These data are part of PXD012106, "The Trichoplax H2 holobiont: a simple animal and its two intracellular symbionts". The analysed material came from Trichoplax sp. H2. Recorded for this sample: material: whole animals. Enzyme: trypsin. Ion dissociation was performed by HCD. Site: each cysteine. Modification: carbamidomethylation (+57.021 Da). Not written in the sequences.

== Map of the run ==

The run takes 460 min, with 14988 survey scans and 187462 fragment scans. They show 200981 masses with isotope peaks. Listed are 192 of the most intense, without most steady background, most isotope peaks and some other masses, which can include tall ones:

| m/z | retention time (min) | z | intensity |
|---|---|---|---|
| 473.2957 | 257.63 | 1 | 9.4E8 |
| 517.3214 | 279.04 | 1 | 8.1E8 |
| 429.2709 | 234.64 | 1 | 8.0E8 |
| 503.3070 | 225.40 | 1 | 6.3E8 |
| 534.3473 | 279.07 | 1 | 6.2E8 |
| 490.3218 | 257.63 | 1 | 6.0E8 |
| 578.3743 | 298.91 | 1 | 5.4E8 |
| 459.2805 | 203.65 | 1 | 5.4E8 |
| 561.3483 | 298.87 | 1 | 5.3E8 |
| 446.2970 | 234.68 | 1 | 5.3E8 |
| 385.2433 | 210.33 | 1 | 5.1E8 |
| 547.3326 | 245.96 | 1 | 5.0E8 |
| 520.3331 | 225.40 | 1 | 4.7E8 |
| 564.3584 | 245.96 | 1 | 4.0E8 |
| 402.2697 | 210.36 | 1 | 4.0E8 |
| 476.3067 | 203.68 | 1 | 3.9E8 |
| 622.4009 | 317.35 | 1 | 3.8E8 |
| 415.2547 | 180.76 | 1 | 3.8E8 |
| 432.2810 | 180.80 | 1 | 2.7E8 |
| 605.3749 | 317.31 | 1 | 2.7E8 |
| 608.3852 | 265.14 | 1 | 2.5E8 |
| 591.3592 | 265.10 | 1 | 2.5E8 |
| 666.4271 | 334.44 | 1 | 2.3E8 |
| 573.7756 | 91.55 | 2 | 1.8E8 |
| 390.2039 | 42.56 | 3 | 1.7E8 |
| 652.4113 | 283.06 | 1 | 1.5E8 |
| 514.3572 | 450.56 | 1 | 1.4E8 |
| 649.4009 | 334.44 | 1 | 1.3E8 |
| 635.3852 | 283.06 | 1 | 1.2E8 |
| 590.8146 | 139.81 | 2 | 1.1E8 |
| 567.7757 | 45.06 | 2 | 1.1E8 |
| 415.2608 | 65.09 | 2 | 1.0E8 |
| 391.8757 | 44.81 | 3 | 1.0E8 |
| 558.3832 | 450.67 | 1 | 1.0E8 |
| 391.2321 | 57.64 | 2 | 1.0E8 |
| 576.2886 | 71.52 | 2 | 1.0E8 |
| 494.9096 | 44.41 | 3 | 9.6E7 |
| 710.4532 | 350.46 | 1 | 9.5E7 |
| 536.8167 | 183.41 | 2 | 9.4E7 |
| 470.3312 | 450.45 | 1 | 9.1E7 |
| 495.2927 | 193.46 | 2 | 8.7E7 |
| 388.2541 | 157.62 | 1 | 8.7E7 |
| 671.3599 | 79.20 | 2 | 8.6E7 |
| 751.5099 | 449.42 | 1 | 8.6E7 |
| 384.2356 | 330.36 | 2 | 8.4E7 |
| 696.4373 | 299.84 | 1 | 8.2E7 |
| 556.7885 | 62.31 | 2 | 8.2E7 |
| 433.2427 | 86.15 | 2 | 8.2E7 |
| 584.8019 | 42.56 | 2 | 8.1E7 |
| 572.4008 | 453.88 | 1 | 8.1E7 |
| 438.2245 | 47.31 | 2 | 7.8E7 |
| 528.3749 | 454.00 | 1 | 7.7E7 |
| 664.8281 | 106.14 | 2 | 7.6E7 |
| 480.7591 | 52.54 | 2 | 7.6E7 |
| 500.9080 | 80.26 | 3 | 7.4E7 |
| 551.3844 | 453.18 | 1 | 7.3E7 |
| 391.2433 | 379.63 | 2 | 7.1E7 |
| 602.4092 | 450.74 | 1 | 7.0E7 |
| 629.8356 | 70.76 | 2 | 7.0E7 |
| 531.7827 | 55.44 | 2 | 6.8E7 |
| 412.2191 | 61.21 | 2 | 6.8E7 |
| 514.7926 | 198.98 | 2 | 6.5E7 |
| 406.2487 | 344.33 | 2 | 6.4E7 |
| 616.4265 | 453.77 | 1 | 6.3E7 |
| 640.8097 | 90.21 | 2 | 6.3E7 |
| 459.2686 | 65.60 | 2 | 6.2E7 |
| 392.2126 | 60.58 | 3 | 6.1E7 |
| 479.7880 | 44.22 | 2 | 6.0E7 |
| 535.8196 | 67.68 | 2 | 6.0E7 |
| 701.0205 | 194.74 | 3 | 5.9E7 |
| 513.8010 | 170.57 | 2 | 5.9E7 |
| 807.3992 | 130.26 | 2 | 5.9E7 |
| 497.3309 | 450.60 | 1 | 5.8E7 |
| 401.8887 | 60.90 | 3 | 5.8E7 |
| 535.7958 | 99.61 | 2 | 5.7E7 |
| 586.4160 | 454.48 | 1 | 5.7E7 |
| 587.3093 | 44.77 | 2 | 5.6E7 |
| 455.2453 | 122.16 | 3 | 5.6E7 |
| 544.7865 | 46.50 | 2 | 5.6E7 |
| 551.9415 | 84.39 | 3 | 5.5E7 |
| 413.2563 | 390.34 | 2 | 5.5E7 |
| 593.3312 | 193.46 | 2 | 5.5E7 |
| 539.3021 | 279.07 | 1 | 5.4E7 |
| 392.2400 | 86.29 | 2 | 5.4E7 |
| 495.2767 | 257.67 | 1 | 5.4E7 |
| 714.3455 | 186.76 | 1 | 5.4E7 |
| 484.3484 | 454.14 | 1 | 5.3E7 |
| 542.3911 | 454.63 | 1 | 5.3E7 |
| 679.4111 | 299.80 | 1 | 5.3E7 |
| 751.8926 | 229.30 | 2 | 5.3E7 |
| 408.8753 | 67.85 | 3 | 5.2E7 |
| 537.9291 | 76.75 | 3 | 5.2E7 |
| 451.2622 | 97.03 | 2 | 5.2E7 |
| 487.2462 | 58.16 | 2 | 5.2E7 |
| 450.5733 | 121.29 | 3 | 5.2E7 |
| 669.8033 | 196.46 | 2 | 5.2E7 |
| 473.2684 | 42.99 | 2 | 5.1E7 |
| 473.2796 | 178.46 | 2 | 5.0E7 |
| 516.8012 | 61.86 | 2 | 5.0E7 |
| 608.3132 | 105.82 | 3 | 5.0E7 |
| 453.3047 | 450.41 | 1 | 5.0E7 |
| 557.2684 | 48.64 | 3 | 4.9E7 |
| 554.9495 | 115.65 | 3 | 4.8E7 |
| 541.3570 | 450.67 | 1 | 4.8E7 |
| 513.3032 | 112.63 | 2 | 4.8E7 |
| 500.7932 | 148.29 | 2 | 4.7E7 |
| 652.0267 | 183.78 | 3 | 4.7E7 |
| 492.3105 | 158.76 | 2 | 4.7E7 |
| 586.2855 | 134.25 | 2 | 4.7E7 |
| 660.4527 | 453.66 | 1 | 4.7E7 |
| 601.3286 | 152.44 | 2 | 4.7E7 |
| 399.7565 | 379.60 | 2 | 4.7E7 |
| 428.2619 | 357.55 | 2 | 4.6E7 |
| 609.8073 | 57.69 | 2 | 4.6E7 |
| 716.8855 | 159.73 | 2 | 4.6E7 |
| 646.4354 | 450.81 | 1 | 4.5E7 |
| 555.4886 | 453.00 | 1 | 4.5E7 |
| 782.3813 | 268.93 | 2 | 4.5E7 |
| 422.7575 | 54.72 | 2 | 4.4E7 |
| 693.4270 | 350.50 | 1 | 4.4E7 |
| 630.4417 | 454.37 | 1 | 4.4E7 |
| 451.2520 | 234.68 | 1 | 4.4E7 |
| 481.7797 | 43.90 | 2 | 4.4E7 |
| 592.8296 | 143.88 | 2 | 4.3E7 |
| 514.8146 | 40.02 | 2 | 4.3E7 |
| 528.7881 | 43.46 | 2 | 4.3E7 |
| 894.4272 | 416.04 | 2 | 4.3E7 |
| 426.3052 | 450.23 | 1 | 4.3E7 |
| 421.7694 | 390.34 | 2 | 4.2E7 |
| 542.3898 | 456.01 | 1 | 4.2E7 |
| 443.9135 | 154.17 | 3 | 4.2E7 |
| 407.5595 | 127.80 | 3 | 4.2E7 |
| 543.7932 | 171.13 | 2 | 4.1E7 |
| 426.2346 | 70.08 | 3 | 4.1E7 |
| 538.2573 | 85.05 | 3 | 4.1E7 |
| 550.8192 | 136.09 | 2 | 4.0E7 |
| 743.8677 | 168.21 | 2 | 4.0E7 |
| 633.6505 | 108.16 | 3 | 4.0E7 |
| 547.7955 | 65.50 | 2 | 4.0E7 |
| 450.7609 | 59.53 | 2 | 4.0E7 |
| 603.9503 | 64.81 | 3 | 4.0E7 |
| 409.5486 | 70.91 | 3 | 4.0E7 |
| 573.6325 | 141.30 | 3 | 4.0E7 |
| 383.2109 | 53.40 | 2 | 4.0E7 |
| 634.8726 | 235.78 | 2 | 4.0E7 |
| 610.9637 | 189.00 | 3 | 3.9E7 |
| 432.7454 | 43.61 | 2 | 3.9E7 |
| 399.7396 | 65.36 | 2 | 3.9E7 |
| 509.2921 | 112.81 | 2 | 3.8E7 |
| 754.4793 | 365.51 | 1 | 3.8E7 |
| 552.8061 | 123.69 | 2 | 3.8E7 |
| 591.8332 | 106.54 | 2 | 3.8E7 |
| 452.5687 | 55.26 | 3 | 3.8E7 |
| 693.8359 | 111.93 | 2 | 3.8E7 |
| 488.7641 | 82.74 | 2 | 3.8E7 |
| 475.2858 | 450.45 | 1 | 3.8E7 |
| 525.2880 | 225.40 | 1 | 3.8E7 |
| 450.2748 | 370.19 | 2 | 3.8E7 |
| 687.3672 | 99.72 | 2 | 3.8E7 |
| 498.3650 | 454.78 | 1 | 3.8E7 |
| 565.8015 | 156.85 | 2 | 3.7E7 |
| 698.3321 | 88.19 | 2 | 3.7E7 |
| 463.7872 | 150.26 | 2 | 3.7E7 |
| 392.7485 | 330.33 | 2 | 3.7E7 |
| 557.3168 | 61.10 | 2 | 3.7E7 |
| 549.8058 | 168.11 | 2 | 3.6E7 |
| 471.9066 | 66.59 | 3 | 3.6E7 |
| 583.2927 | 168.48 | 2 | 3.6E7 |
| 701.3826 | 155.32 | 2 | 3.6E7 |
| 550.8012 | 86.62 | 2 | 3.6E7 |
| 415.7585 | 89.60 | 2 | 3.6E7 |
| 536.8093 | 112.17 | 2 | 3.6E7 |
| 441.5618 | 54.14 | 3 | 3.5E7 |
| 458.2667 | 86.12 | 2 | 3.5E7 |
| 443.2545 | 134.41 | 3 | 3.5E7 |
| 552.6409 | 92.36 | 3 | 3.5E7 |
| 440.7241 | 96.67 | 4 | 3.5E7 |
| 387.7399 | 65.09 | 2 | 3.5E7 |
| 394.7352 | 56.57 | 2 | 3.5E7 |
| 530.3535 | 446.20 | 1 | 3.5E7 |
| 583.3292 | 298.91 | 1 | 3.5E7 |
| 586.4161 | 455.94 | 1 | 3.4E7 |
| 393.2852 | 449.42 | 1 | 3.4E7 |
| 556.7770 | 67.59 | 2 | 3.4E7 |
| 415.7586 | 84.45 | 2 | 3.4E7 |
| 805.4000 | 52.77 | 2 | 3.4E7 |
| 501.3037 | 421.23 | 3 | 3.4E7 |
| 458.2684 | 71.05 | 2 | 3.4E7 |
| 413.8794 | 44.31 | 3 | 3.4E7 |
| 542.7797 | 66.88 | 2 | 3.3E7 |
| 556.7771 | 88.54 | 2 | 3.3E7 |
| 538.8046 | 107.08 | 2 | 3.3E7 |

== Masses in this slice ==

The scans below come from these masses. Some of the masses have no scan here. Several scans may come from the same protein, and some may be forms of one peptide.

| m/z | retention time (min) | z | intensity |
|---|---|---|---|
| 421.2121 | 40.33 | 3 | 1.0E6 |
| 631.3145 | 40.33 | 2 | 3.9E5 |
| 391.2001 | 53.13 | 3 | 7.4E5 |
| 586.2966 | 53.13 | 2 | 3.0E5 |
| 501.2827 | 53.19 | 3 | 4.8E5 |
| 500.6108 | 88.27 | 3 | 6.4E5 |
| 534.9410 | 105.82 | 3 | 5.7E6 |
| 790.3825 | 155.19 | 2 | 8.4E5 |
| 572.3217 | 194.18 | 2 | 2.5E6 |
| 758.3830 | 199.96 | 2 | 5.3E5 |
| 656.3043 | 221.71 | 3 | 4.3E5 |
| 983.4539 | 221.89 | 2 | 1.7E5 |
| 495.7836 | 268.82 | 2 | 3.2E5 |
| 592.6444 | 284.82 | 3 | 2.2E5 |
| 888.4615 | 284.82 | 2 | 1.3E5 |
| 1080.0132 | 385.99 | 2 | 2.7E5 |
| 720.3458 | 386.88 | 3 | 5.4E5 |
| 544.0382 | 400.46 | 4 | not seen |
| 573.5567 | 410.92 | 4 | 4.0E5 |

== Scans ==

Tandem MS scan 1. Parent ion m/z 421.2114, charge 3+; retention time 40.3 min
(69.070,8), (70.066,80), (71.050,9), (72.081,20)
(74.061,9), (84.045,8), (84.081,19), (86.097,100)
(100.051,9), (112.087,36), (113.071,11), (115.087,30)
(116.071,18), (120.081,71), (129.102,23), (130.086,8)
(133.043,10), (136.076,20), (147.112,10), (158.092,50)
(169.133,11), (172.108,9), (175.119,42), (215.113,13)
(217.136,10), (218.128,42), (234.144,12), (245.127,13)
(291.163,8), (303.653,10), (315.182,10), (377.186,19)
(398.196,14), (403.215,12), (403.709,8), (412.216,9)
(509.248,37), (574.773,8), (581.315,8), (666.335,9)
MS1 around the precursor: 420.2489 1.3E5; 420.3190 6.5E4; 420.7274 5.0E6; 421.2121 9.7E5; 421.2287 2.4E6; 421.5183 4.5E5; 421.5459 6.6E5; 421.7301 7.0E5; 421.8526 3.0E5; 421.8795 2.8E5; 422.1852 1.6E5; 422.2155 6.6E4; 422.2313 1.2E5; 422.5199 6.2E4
Peak labels: immonium L/I = 86.097, immonium P = 70.066, y9²⁺ = 509.248, immonium R-NH3 = 112.087, y1-H2O = 129.102, immonium K-NH3 = 84.081, b2 = 245.127, y2 = 234.144, y1 = 147.112, a2 = 217.136, y1²⁺ = 74.061, y1-NH3 = 130.086, y10²⁺ = 574.773, immonium E-H2O = 84.045
ID: IMRDPETGQSK
Confidence in the match: high, 90%
From: Splicing factor 3B subunit 4 (TRIADDRAFT_26280, B3RZX2, Trichoplax adhaerens)

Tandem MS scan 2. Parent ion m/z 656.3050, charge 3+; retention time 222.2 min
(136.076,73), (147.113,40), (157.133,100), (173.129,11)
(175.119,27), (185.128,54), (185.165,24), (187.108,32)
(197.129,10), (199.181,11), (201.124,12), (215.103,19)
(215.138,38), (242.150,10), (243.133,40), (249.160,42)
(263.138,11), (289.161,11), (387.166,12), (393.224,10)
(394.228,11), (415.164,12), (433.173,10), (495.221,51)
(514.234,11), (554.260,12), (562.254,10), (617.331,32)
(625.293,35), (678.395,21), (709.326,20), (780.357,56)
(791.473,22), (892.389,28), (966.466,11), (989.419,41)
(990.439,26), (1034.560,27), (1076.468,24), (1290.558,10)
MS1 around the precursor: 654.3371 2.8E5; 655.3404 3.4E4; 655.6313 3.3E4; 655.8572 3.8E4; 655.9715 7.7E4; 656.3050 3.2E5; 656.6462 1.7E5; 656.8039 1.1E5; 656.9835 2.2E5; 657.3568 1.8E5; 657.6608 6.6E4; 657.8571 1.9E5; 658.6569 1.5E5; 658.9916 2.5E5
Peak labels: y8²⁺ = 495.221, y1 = 147.113, b2 = 243.133, a2 = 215.138, b5 = 617.331, y7 = 892.389, y9 = 1076.468
ID: IEQFVLCSPNDNESWK as its M+1 isotope
Confidence in the match: high, 90%
From: serine--tRNA ligase (TRIADDRAFT_25588, B3RWV6, Trichoplax adhaerens)

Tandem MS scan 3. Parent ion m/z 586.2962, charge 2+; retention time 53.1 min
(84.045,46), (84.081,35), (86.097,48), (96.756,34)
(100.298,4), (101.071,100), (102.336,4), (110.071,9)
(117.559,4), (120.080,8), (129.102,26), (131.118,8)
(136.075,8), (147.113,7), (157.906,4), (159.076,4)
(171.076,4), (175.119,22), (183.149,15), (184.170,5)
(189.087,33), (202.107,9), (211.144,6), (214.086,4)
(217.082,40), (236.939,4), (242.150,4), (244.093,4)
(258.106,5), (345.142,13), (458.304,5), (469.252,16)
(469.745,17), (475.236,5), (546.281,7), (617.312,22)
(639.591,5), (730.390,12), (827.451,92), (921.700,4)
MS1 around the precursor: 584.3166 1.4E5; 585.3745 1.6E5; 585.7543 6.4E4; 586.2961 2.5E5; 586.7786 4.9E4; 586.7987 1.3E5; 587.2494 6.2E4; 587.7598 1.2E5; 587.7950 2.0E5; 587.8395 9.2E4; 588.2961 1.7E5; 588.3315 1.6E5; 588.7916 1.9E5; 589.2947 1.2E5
Peak labels: immonium Q = 101.071, y7 = 827.451, immonium L/I = 86.097, immonium E-H2O = 84.045, b2 = 217.082, a2 = 189.087, y1 = 175.119, y5 = 617.312, y8-NH3²⁺ = 469.745, int PI-CO = 183.149, b3 = 345.142, y6 = 730.390, immonium H = 110.071, immonium Y = 136.075, y4 = 546.281, int PI = 211.144, y3 = 475.236, int EQ = 258.106
ID: SEQPIAAYHR
Confidence in the match: very high, 99%
From: serine--tRNA ligase (TRIADDRAFT_25588, B3RWV6, Trichoplax adhaerens)

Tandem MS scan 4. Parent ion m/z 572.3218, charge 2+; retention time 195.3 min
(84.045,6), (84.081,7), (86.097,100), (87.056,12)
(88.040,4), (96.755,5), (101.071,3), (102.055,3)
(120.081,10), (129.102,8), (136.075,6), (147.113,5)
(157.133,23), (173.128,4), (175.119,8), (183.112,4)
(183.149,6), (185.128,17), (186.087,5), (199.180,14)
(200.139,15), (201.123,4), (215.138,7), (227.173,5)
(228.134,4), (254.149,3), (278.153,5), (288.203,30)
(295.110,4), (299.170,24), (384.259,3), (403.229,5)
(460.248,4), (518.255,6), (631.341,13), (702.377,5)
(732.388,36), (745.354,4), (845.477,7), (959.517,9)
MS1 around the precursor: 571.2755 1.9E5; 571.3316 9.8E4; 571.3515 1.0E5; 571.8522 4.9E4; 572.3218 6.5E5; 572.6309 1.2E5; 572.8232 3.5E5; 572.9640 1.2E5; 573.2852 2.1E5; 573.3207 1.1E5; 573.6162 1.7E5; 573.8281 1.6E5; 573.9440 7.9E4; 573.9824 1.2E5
Peak labels: immonium L/I = 86.097, y6 = 732.388, y2 = 288.203, b3 = 299.170, a2 = 157.133, b2 = 185.128, int NL-CO = 200.139, y5 = 631.341, immonium N = 87.056, y8 = 959.517, y1 = 175.119, int LT = 215.138, y7 = 845.477, y4 = 518.255, y3 = 403.229, int AN = 186.087, int NL = 228.134, immonium D = 88.040
ID: LANLTIDDLR
Confidence in the match: very high, 99%
From: serine--tRNA ligase (TRIADDRAFT_25588, B3RWV6, Trichoplax adhaerens)

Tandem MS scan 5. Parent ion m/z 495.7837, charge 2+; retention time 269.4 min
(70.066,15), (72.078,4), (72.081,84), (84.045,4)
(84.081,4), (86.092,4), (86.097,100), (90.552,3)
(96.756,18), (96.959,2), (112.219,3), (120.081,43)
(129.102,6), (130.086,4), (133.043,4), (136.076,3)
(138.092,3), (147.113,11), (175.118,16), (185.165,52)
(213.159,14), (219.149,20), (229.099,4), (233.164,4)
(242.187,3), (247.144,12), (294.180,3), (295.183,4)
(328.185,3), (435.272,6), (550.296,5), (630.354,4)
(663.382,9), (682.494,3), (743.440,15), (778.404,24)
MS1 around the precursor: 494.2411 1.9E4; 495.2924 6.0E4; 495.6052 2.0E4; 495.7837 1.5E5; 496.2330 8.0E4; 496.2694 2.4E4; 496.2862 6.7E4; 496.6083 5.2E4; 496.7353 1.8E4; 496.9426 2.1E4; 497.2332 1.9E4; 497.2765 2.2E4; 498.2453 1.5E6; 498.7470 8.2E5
Peak labels: immonium L/I = 86.097, immonium V = 72.081, a2 = 185.165, immonium F = 120.081, y6 = 778.404, y1 = 175.118, b2 = 213.159, y5 = 663.382, y3 = 435.272, y4 = 550.296, b3 = 328.185
ID: VLDLDLFR
Confidence in the match: very high, 99%
From: serine--tRNA ligase (TRIADDRAFT_25588, B3RWV6, Trichoplax adhaerens)

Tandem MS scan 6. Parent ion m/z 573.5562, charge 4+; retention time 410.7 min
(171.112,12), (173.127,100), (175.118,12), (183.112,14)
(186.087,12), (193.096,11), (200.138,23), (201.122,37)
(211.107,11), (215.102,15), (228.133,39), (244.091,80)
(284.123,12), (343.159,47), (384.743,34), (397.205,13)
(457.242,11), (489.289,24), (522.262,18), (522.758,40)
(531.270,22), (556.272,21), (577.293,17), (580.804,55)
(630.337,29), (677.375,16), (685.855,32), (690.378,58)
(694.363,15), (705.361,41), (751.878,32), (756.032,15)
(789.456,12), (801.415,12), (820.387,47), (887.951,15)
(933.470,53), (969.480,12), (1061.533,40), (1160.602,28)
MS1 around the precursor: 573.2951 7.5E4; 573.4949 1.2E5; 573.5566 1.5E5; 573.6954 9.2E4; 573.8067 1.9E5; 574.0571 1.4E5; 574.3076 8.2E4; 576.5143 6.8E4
Peak labels: int SL-CO = 173.127, int DQ = 244.091, b6 = 690.378, y9²⁺ = 580.804, y7 = 933.470, int VDQ = 343.159, y6 = 820.387, y5 = 705.361, y8 = 1061.533, y8-NH3²⁺ = 522.758, int QV = 228.133, int SL = 201.122, y12²⁺ = 751.878, y11-NH3²⁺ = 685.855, y10²⁺ = 630.337, y9 = 1160.602, y3 = 489.289, int QV-CO = 200.138, y8²⁺ = 531.270, y8-H2O²⁺ = 522.262, b5 = 577.293, int DV = 215.102, y11²⁺ = 694.363, int SL-H2O = 183.112, b7 = 789.456, y13²⁺ = 801.415
ID: FKDVSLVDQVVQLDSEWRK
Confidence in the match: very high, 99%
From: serine--tRNA ligase (TRIADDRAFT_25588, B3RWV6, Trichoplax adhaerens)

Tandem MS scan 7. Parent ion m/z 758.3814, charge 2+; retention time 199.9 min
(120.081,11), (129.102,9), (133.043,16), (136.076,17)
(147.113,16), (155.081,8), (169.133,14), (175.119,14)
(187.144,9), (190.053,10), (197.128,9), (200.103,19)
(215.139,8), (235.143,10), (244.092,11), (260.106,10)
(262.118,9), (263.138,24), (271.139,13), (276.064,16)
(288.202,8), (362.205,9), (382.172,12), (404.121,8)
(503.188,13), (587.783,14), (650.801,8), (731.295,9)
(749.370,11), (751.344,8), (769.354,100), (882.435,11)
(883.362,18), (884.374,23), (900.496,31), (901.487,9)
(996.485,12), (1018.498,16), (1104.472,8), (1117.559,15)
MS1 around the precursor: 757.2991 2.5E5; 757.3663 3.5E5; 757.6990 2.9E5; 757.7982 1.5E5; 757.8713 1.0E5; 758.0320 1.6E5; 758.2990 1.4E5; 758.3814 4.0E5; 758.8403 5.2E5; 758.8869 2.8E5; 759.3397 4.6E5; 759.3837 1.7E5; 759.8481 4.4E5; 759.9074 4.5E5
Peak labels: b2 = 200.103, y8 = 1018.498, y9 = 1117.559, y1 = 175.119, b3 = 271.139, b4-NH3 = 382.172, prec-H2O²⁺ = 749.370, y2 = 288.202
ID: QAAQVNSWDDIIR
Confidence in the match: very high, 99%
From: Nucleoporin NSP1-like C-terminal domain-containing protein (TRIADDRAFT_29876, B3S5L6, Trichoplax adhaerens)

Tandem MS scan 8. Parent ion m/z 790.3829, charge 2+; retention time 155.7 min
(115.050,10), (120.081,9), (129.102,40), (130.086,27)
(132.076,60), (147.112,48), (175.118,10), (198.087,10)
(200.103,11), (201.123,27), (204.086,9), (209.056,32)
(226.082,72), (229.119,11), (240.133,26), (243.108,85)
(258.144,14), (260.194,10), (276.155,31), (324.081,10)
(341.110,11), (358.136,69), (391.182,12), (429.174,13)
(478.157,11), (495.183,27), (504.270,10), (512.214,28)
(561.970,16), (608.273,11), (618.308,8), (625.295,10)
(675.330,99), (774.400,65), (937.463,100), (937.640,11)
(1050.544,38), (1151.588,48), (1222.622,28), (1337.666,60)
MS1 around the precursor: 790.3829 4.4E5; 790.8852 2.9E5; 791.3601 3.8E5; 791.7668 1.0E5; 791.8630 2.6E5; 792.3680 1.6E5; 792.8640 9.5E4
Peak labels: y8 = 937.463, y6 = 675.330, b2 = 243.108, b2-NH3 = 226.082, b3 = 358.136, y7 = 774.400, y12 = 1337.666, y1 = 147.112, y10 = 1151.588, y1-H2O = 129.102, y9 = 1050.544, y2 = 276.155, b5-H2O = 512.214, y11 = 1222.622, int LD-CO = 201.123, y1-NH3 = 130.086, y2-H2O = 258.144, b4 = 429.174, y3 = 391.182, int LD = 229.119, b3-NH3 = 341.110, y4 = 504.270, b6-H2O = 625.295, y5 = 618.308
ID: NQDATIYVGNLDEK
Confidence in the match: very high, 99%
From: Splicing factor 3B subunit 4 (TRIADDRAFT_26280, B3RZX2, Trichoplax adhaerens)

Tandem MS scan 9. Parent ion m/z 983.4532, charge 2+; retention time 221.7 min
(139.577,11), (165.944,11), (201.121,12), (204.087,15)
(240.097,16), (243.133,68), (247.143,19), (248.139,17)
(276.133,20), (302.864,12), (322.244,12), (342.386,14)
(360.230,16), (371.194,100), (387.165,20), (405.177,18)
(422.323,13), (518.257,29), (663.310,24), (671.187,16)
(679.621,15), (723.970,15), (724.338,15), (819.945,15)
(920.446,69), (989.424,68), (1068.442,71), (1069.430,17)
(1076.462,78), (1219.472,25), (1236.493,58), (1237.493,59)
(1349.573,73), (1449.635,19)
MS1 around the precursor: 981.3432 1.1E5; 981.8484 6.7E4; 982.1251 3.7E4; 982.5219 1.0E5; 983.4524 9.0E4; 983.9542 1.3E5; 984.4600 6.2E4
Peak labels: b3 = 371.194, y9 = 1076.462, y11 = 1349.573, b2 = 243.133, y8 = 989.424, y10 M+1 = 1237.493, y10 = 1236.493, b4 = 518.257, y10-NH3 = 1219.472, y5 = 663.310, int QF = 276.133, int EQF-H2O = 387.165, int FV = 247.143, int EQF = 405.177, int QF-CO = 248.139, int FVL = 360.230
ID: IEQFVLCSPNDNESWK
Confidence in the match: very high, 99%
From: serine--tRNA ligase (TRIADDRAFT_25588, B3RWV6, Trichoplax adhaerens)

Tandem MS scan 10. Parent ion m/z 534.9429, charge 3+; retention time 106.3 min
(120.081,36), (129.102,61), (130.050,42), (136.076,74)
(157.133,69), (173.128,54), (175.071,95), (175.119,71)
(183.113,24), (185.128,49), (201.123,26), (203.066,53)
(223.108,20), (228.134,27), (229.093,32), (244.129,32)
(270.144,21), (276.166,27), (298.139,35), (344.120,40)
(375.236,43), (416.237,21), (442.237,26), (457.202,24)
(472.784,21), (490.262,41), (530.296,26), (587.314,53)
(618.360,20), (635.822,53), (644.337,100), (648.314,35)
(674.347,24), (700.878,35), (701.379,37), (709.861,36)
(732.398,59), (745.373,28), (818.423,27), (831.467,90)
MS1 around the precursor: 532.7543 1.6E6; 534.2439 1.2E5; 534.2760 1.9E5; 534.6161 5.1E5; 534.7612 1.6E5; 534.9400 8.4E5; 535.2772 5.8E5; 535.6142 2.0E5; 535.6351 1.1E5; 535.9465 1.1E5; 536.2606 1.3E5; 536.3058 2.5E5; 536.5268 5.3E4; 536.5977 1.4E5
Peak labels: y1 = 175.119, a2 = 157.133, b2 = 185.128, y12²⁺ = 709.861, y13²⁺ = 745.373
ID: IAACN[Deamidated]AEVIKVEER
Confidence in the match: very low, 35%
From: serine--tRNA ligase (TRIADDRAFT_25588, B3RWV6, Trichoplax adhaerens), if the peptide is right

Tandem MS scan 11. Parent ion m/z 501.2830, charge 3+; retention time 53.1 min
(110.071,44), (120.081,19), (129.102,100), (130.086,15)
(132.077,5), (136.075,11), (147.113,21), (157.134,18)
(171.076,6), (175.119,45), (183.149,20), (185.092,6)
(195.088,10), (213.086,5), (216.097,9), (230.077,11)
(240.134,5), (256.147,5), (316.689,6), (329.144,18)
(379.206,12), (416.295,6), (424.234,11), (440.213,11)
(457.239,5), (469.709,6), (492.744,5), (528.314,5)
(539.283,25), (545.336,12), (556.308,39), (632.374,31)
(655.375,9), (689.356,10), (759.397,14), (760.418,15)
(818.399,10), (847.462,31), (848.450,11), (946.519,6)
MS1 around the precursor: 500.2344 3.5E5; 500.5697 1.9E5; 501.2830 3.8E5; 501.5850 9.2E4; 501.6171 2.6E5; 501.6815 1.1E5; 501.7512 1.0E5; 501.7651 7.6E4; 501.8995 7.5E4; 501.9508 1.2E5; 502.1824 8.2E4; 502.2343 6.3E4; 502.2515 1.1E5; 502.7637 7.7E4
Peak labels: y1 = 175.119, b5 = 556.308, y5 = 632.374, y7 = 847.462, b5-NH3 = 539.283, int VDN = 329.144, y6 = 760.418, y4 = 545.336, y7²⁺ = 424.234, b4-NH3 = 440.213, b6 = 655.375, y5²⁺ = 316.689, y3 = 416.295, y8 = 946.519, b4 = 457.239, y4-NH3 = 528.314
ID: KVDNVVSQSEIKR
Confidence in the match: very high, 99%
From: Nucleoporin NSP1-like C-terminal domain-containing protein (TRIADDRAFT_29876, B3S5L6, Trichoplax adhaerens)

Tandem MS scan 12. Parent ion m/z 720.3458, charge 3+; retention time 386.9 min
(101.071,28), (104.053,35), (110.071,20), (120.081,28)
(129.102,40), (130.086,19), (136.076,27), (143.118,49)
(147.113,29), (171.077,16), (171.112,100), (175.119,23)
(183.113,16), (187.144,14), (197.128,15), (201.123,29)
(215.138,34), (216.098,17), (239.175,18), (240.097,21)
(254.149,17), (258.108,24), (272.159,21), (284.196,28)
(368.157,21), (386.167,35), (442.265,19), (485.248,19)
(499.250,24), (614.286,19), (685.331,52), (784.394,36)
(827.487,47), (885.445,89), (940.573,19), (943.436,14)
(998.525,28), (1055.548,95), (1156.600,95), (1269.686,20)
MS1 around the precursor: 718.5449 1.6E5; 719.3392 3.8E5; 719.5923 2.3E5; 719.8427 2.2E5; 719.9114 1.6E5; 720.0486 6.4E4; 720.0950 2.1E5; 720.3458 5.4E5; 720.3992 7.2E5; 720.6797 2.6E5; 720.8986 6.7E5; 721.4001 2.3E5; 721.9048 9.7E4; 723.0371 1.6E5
Peak labels: y1-H2O = 129.102, immonium M = 104.053, a2 = 201.123, y1 = 147.113, immonium F = 120.081, immonium Q = 101.071, immonium Y = 136.076, y1-NH3 = 130.086, y7 = 943.436
ID: EVMTEVAQLSQFDEELYK
Confidence in the match: low, 60%
From: serine--tRNA ligase (TRIADDRAFT_25588, B3RWV6, Trichoplax adhaerens), if the peptide is right

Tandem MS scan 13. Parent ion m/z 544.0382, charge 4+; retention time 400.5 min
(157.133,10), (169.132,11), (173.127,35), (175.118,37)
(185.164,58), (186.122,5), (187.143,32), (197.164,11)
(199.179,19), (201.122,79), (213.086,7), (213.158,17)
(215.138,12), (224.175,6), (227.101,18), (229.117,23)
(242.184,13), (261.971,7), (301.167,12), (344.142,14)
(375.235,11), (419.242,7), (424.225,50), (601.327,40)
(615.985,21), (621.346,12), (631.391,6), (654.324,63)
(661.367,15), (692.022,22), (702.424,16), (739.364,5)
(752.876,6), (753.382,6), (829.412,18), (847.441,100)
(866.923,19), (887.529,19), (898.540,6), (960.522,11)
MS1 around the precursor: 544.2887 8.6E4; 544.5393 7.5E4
Peak labels: y17³⁺ = 654.324, a2 = 185.164, y5 = 601.327, y1 = 175.118, y18³⁺ = 692.022, y16³⁺ = 615.985, y15²⁺ = 866.923, y8 = 829.412, b2 = 213.158, int DLD = 344.142, y5²⁺ = 301.167, y3 = 375.235, y13²⁺ M+1 = 753.382, y13²⁺ = 752.876
ID: VLDLDLFREDKGGNPESIR
Confidence in the match: very high, 99%
From: serine--tRNA ligase (TRIADDRAFT_25588, B3RWV6, Trichoplax adhaerens)

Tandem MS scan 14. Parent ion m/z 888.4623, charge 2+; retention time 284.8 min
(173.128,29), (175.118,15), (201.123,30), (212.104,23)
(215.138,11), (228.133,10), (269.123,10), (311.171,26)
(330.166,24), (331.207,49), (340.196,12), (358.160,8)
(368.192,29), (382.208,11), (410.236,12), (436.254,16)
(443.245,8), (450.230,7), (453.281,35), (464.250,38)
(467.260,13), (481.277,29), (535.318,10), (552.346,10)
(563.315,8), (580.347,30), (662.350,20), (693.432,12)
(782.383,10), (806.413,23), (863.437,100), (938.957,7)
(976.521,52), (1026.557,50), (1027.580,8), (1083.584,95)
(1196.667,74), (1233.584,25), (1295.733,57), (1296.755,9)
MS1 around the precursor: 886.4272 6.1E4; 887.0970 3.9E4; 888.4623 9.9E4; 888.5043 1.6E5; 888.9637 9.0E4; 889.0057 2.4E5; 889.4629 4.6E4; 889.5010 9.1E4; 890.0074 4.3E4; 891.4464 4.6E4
Peak labels: y8 = 863.437, y9 = 976.521, b2 = 201.123, a2 = 173.128, b3 = 330.166, y7 = 806.413, y5 = 662.350, y1 = 175.118, int LGG = 228.133, b7-H2O = 782.383, int ELD = 358.160, b4 = 443.245
ID: TVELDELLGGSPVQYR
Confidence in the match: very high, 99%
From: HP domain-containing protein (TRIADDRAFT_29447, B3S5C6, Trichoplax adhaerens)
Probably mixed in: IGPNVVIGPDVVIGDGVR, 2+, precursor 888.50. Ions: y3 = 331.207, b4 = 382.208, b5 = 481.277, b6 = 580.347, b7 = 693.432, y10 = 1026.557, y12 = 1196.667, y13 = 1295.733

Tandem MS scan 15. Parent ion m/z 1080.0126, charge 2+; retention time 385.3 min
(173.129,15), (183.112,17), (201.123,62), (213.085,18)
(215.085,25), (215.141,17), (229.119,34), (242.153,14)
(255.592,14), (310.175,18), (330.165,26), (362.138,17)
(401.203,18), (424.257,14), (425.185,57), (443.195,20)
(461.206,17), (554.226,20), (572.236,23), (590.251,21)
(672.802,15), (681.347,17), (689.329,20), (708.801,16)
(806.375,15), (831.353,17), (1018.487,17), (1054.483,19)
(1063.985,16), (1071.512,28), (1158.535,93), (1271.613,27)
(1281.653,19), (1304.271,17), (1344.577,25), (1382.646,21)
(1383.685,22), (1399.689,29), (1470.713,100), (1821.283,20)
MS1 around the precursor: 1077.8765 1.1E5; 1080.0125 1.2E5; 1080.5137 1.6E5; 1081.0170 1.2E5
Peak labels: y12 = 1470.713, y9 = 1158.535, a2 = 201.123, b2 = 229.119, y11 = 1399.689, y8 = 1071.512, y10 = 1271.613, int TEV = 330.165, b5-H2O = 572.236, b5 = 590.251, y11-NH3 = 1382.646, b4-H2O = 443.195, b6 = 689.329, y8-NH3 = 1054.483, y2 = 310.175, int TEVA = 401.203, y5 = 681.347, b4 = 461.206, int MTE = 362.138, int QL = 242.153
ID: EVMTEVAQLSQFDEELYK
Confidence in the match: very high, 99%
From: serine--tRNA ligase (TRIADDRAFT_25588, B3RWV6, Trichoplax adhaerens)

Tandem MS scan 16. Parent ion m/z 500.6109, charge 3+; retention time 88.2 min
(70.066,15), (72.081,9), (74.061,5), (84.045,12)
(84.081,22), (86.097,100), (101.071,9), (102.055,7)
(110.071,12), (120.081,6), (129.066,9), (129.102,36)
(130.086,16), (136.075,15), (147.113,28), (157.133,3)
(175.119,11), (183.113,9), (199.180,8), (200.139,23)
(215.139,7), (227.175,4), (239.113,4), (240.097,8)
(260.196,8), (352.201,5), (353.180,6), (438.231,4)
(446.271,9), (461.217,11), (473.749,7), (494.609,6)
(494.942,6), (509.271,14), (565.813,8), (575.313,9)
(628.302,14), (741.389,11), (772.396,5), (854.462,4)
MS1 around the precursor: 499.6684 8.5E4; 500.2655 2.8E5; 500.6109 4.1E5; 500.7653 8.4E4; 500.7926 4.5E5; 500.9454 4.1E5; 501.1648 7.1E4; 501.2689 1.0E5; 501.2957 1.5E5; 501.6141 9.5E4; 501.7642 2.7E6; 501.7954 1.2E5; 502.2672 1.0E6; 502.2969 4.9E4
Peak labels: immonium L/I = 86.097, immonium K-NH3 = 84.081, y10²⁺ = 509.271, immonium E-H2O = 84.045, y1 = 175.119, y5 = 575.313, a1 = 101.071, int AG = 129.066, y4 = 446.271, y11²⁺ = 565.813, b2-NH3 = 240.097, int LL-CO = 199.180, immonium E = 102.055, int TL = 215.139, y9²⁺ = 473.749, b3-NH3 = 353.180, prec-NH3³⁺ = 494.942, prec-H2O³⁺ = 494.609, immonium T = 74.061, b3-H2O = 352.201, y8²⁺ = 438.231, int LL = 227.175, b2-H2O = 239.113
ID: QQLLAAGDKEGTLR
Confidence in the match: very high, 99%
From: WD repeat-containing protein 63 (TRIADDRAFT_29120, B3S4X8, Trichoplax adhaerens)

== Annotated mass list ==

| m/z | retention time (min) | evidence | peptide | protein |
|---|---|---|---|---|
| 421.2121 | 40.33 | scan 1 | IMRDPETGQSK | Splicing factor 3B subunit 4 (B3RZX2) |
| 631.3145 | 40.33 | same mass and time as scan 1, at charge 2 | IMRDPETGQSK | Splicing factor 3B subunit 4 (B3RZX2) |
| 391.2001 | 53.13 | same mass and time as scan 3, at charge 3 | SEQPIAAYHR | serine--tRNA ligase (B3RWV6) |
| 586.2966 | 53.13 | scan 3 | SEQPIAAYHR | serine--tRNA ligase (B3RWV6) |
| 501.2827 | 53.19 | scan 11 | KVDNVVSQSEIKR | Nucleoporin NSP1-like C-terminal domain-containing protein (B3S5L6) |
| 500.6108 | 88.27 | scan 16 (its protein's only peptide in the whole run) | QQLLAAGDKEGTLR | WD repeat-containing protein 63 (B3S4X8) (rests on one peptide) |
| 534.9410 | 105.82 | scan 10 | IAACN[Deamidated]AEVIKVEER (only a guess) | serine--tRNA ligase (B3RWV6), if the peptide is right |
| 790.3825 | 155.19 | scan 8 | NQDATIYVGNLDEK | Splicing factor 3B subunit 4 (B3RZX2) |
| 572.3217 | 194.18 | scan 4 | LANLTIDDLR | serine--tRNA ligase (B3RWV6) |
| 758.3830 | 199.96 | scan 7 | QAAQVNSWDDIIR | Nucleoporin NSP1-like C-terminal domain-containing protein (B3S5L6) |
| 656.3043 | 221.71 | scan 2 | IEQFVLCSPNDNESWK as its M+1 isotope | serine--tRNA ligase (B3RWV6) |
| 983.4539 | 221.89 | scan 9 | IEQFVLCSPNDNESWK | serine--tRNA ligase (B3RWV6) |
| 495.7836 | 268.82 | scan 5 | VLDLDLFR | serine--tRNA ligase (B3RWV6) |
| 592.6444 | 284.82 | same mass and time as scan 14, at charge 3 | TVELDELLGGSPVQYR | HP domain-containing protein (B3S5C6) |
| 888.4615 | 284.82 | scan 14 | TVELDELLGGSPVQYR | HP domain-containing protein (B3S5C6) |
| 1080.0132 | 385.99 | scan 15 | EVMTEVAQLSQFDEELYK | serine--tRNA ligase (B3RWV6) |
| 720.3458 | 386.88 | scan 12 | EVMTEVAQLSQFDEELYK (uncertain) | serine--tRNA ligase (B3RWV6), if the peptide is right |
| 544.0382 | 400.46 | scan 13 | VLDLDLFREDKGGNPESIR | serine--tRNA ligase (B3RWV6) |
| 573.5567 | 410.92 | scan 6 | FKDVSLVDQVVQLDSEWRK | serine--tRNA ligase (B3RWV6) |

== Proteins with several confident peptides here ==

- Scans 1 and 8: 2 peptides of Splicing factor 3B subunit 4 (TRIADDRAFT_26280, B3RZX2, Trichoplax adhaerens). These scans cover residues 10-23 and 132-142 of its 291 residues.
- Scans 2, 3, 4, 5, 6, 9, 13 and 15: 7 peptides of serine--tRNA ligase (TRIADDRAFT_25588, B3RWV6, Trichoplax adhaerens). These scans cover residues 2-20, 27-45, 88-97, 232-249, 272-281 and 324-339 of its 491 residues. Scans 10 and 12 may belong here too.
- Scans 7 and 11: 2 peptides of Nucleoporin NSP1-like C-terminal domain-containing protein (TRIADDRAFT_29876, B3S5L6, Trichoplax adhaerens). These scans cover residues 16-28 and 159-171 of its 183 residues.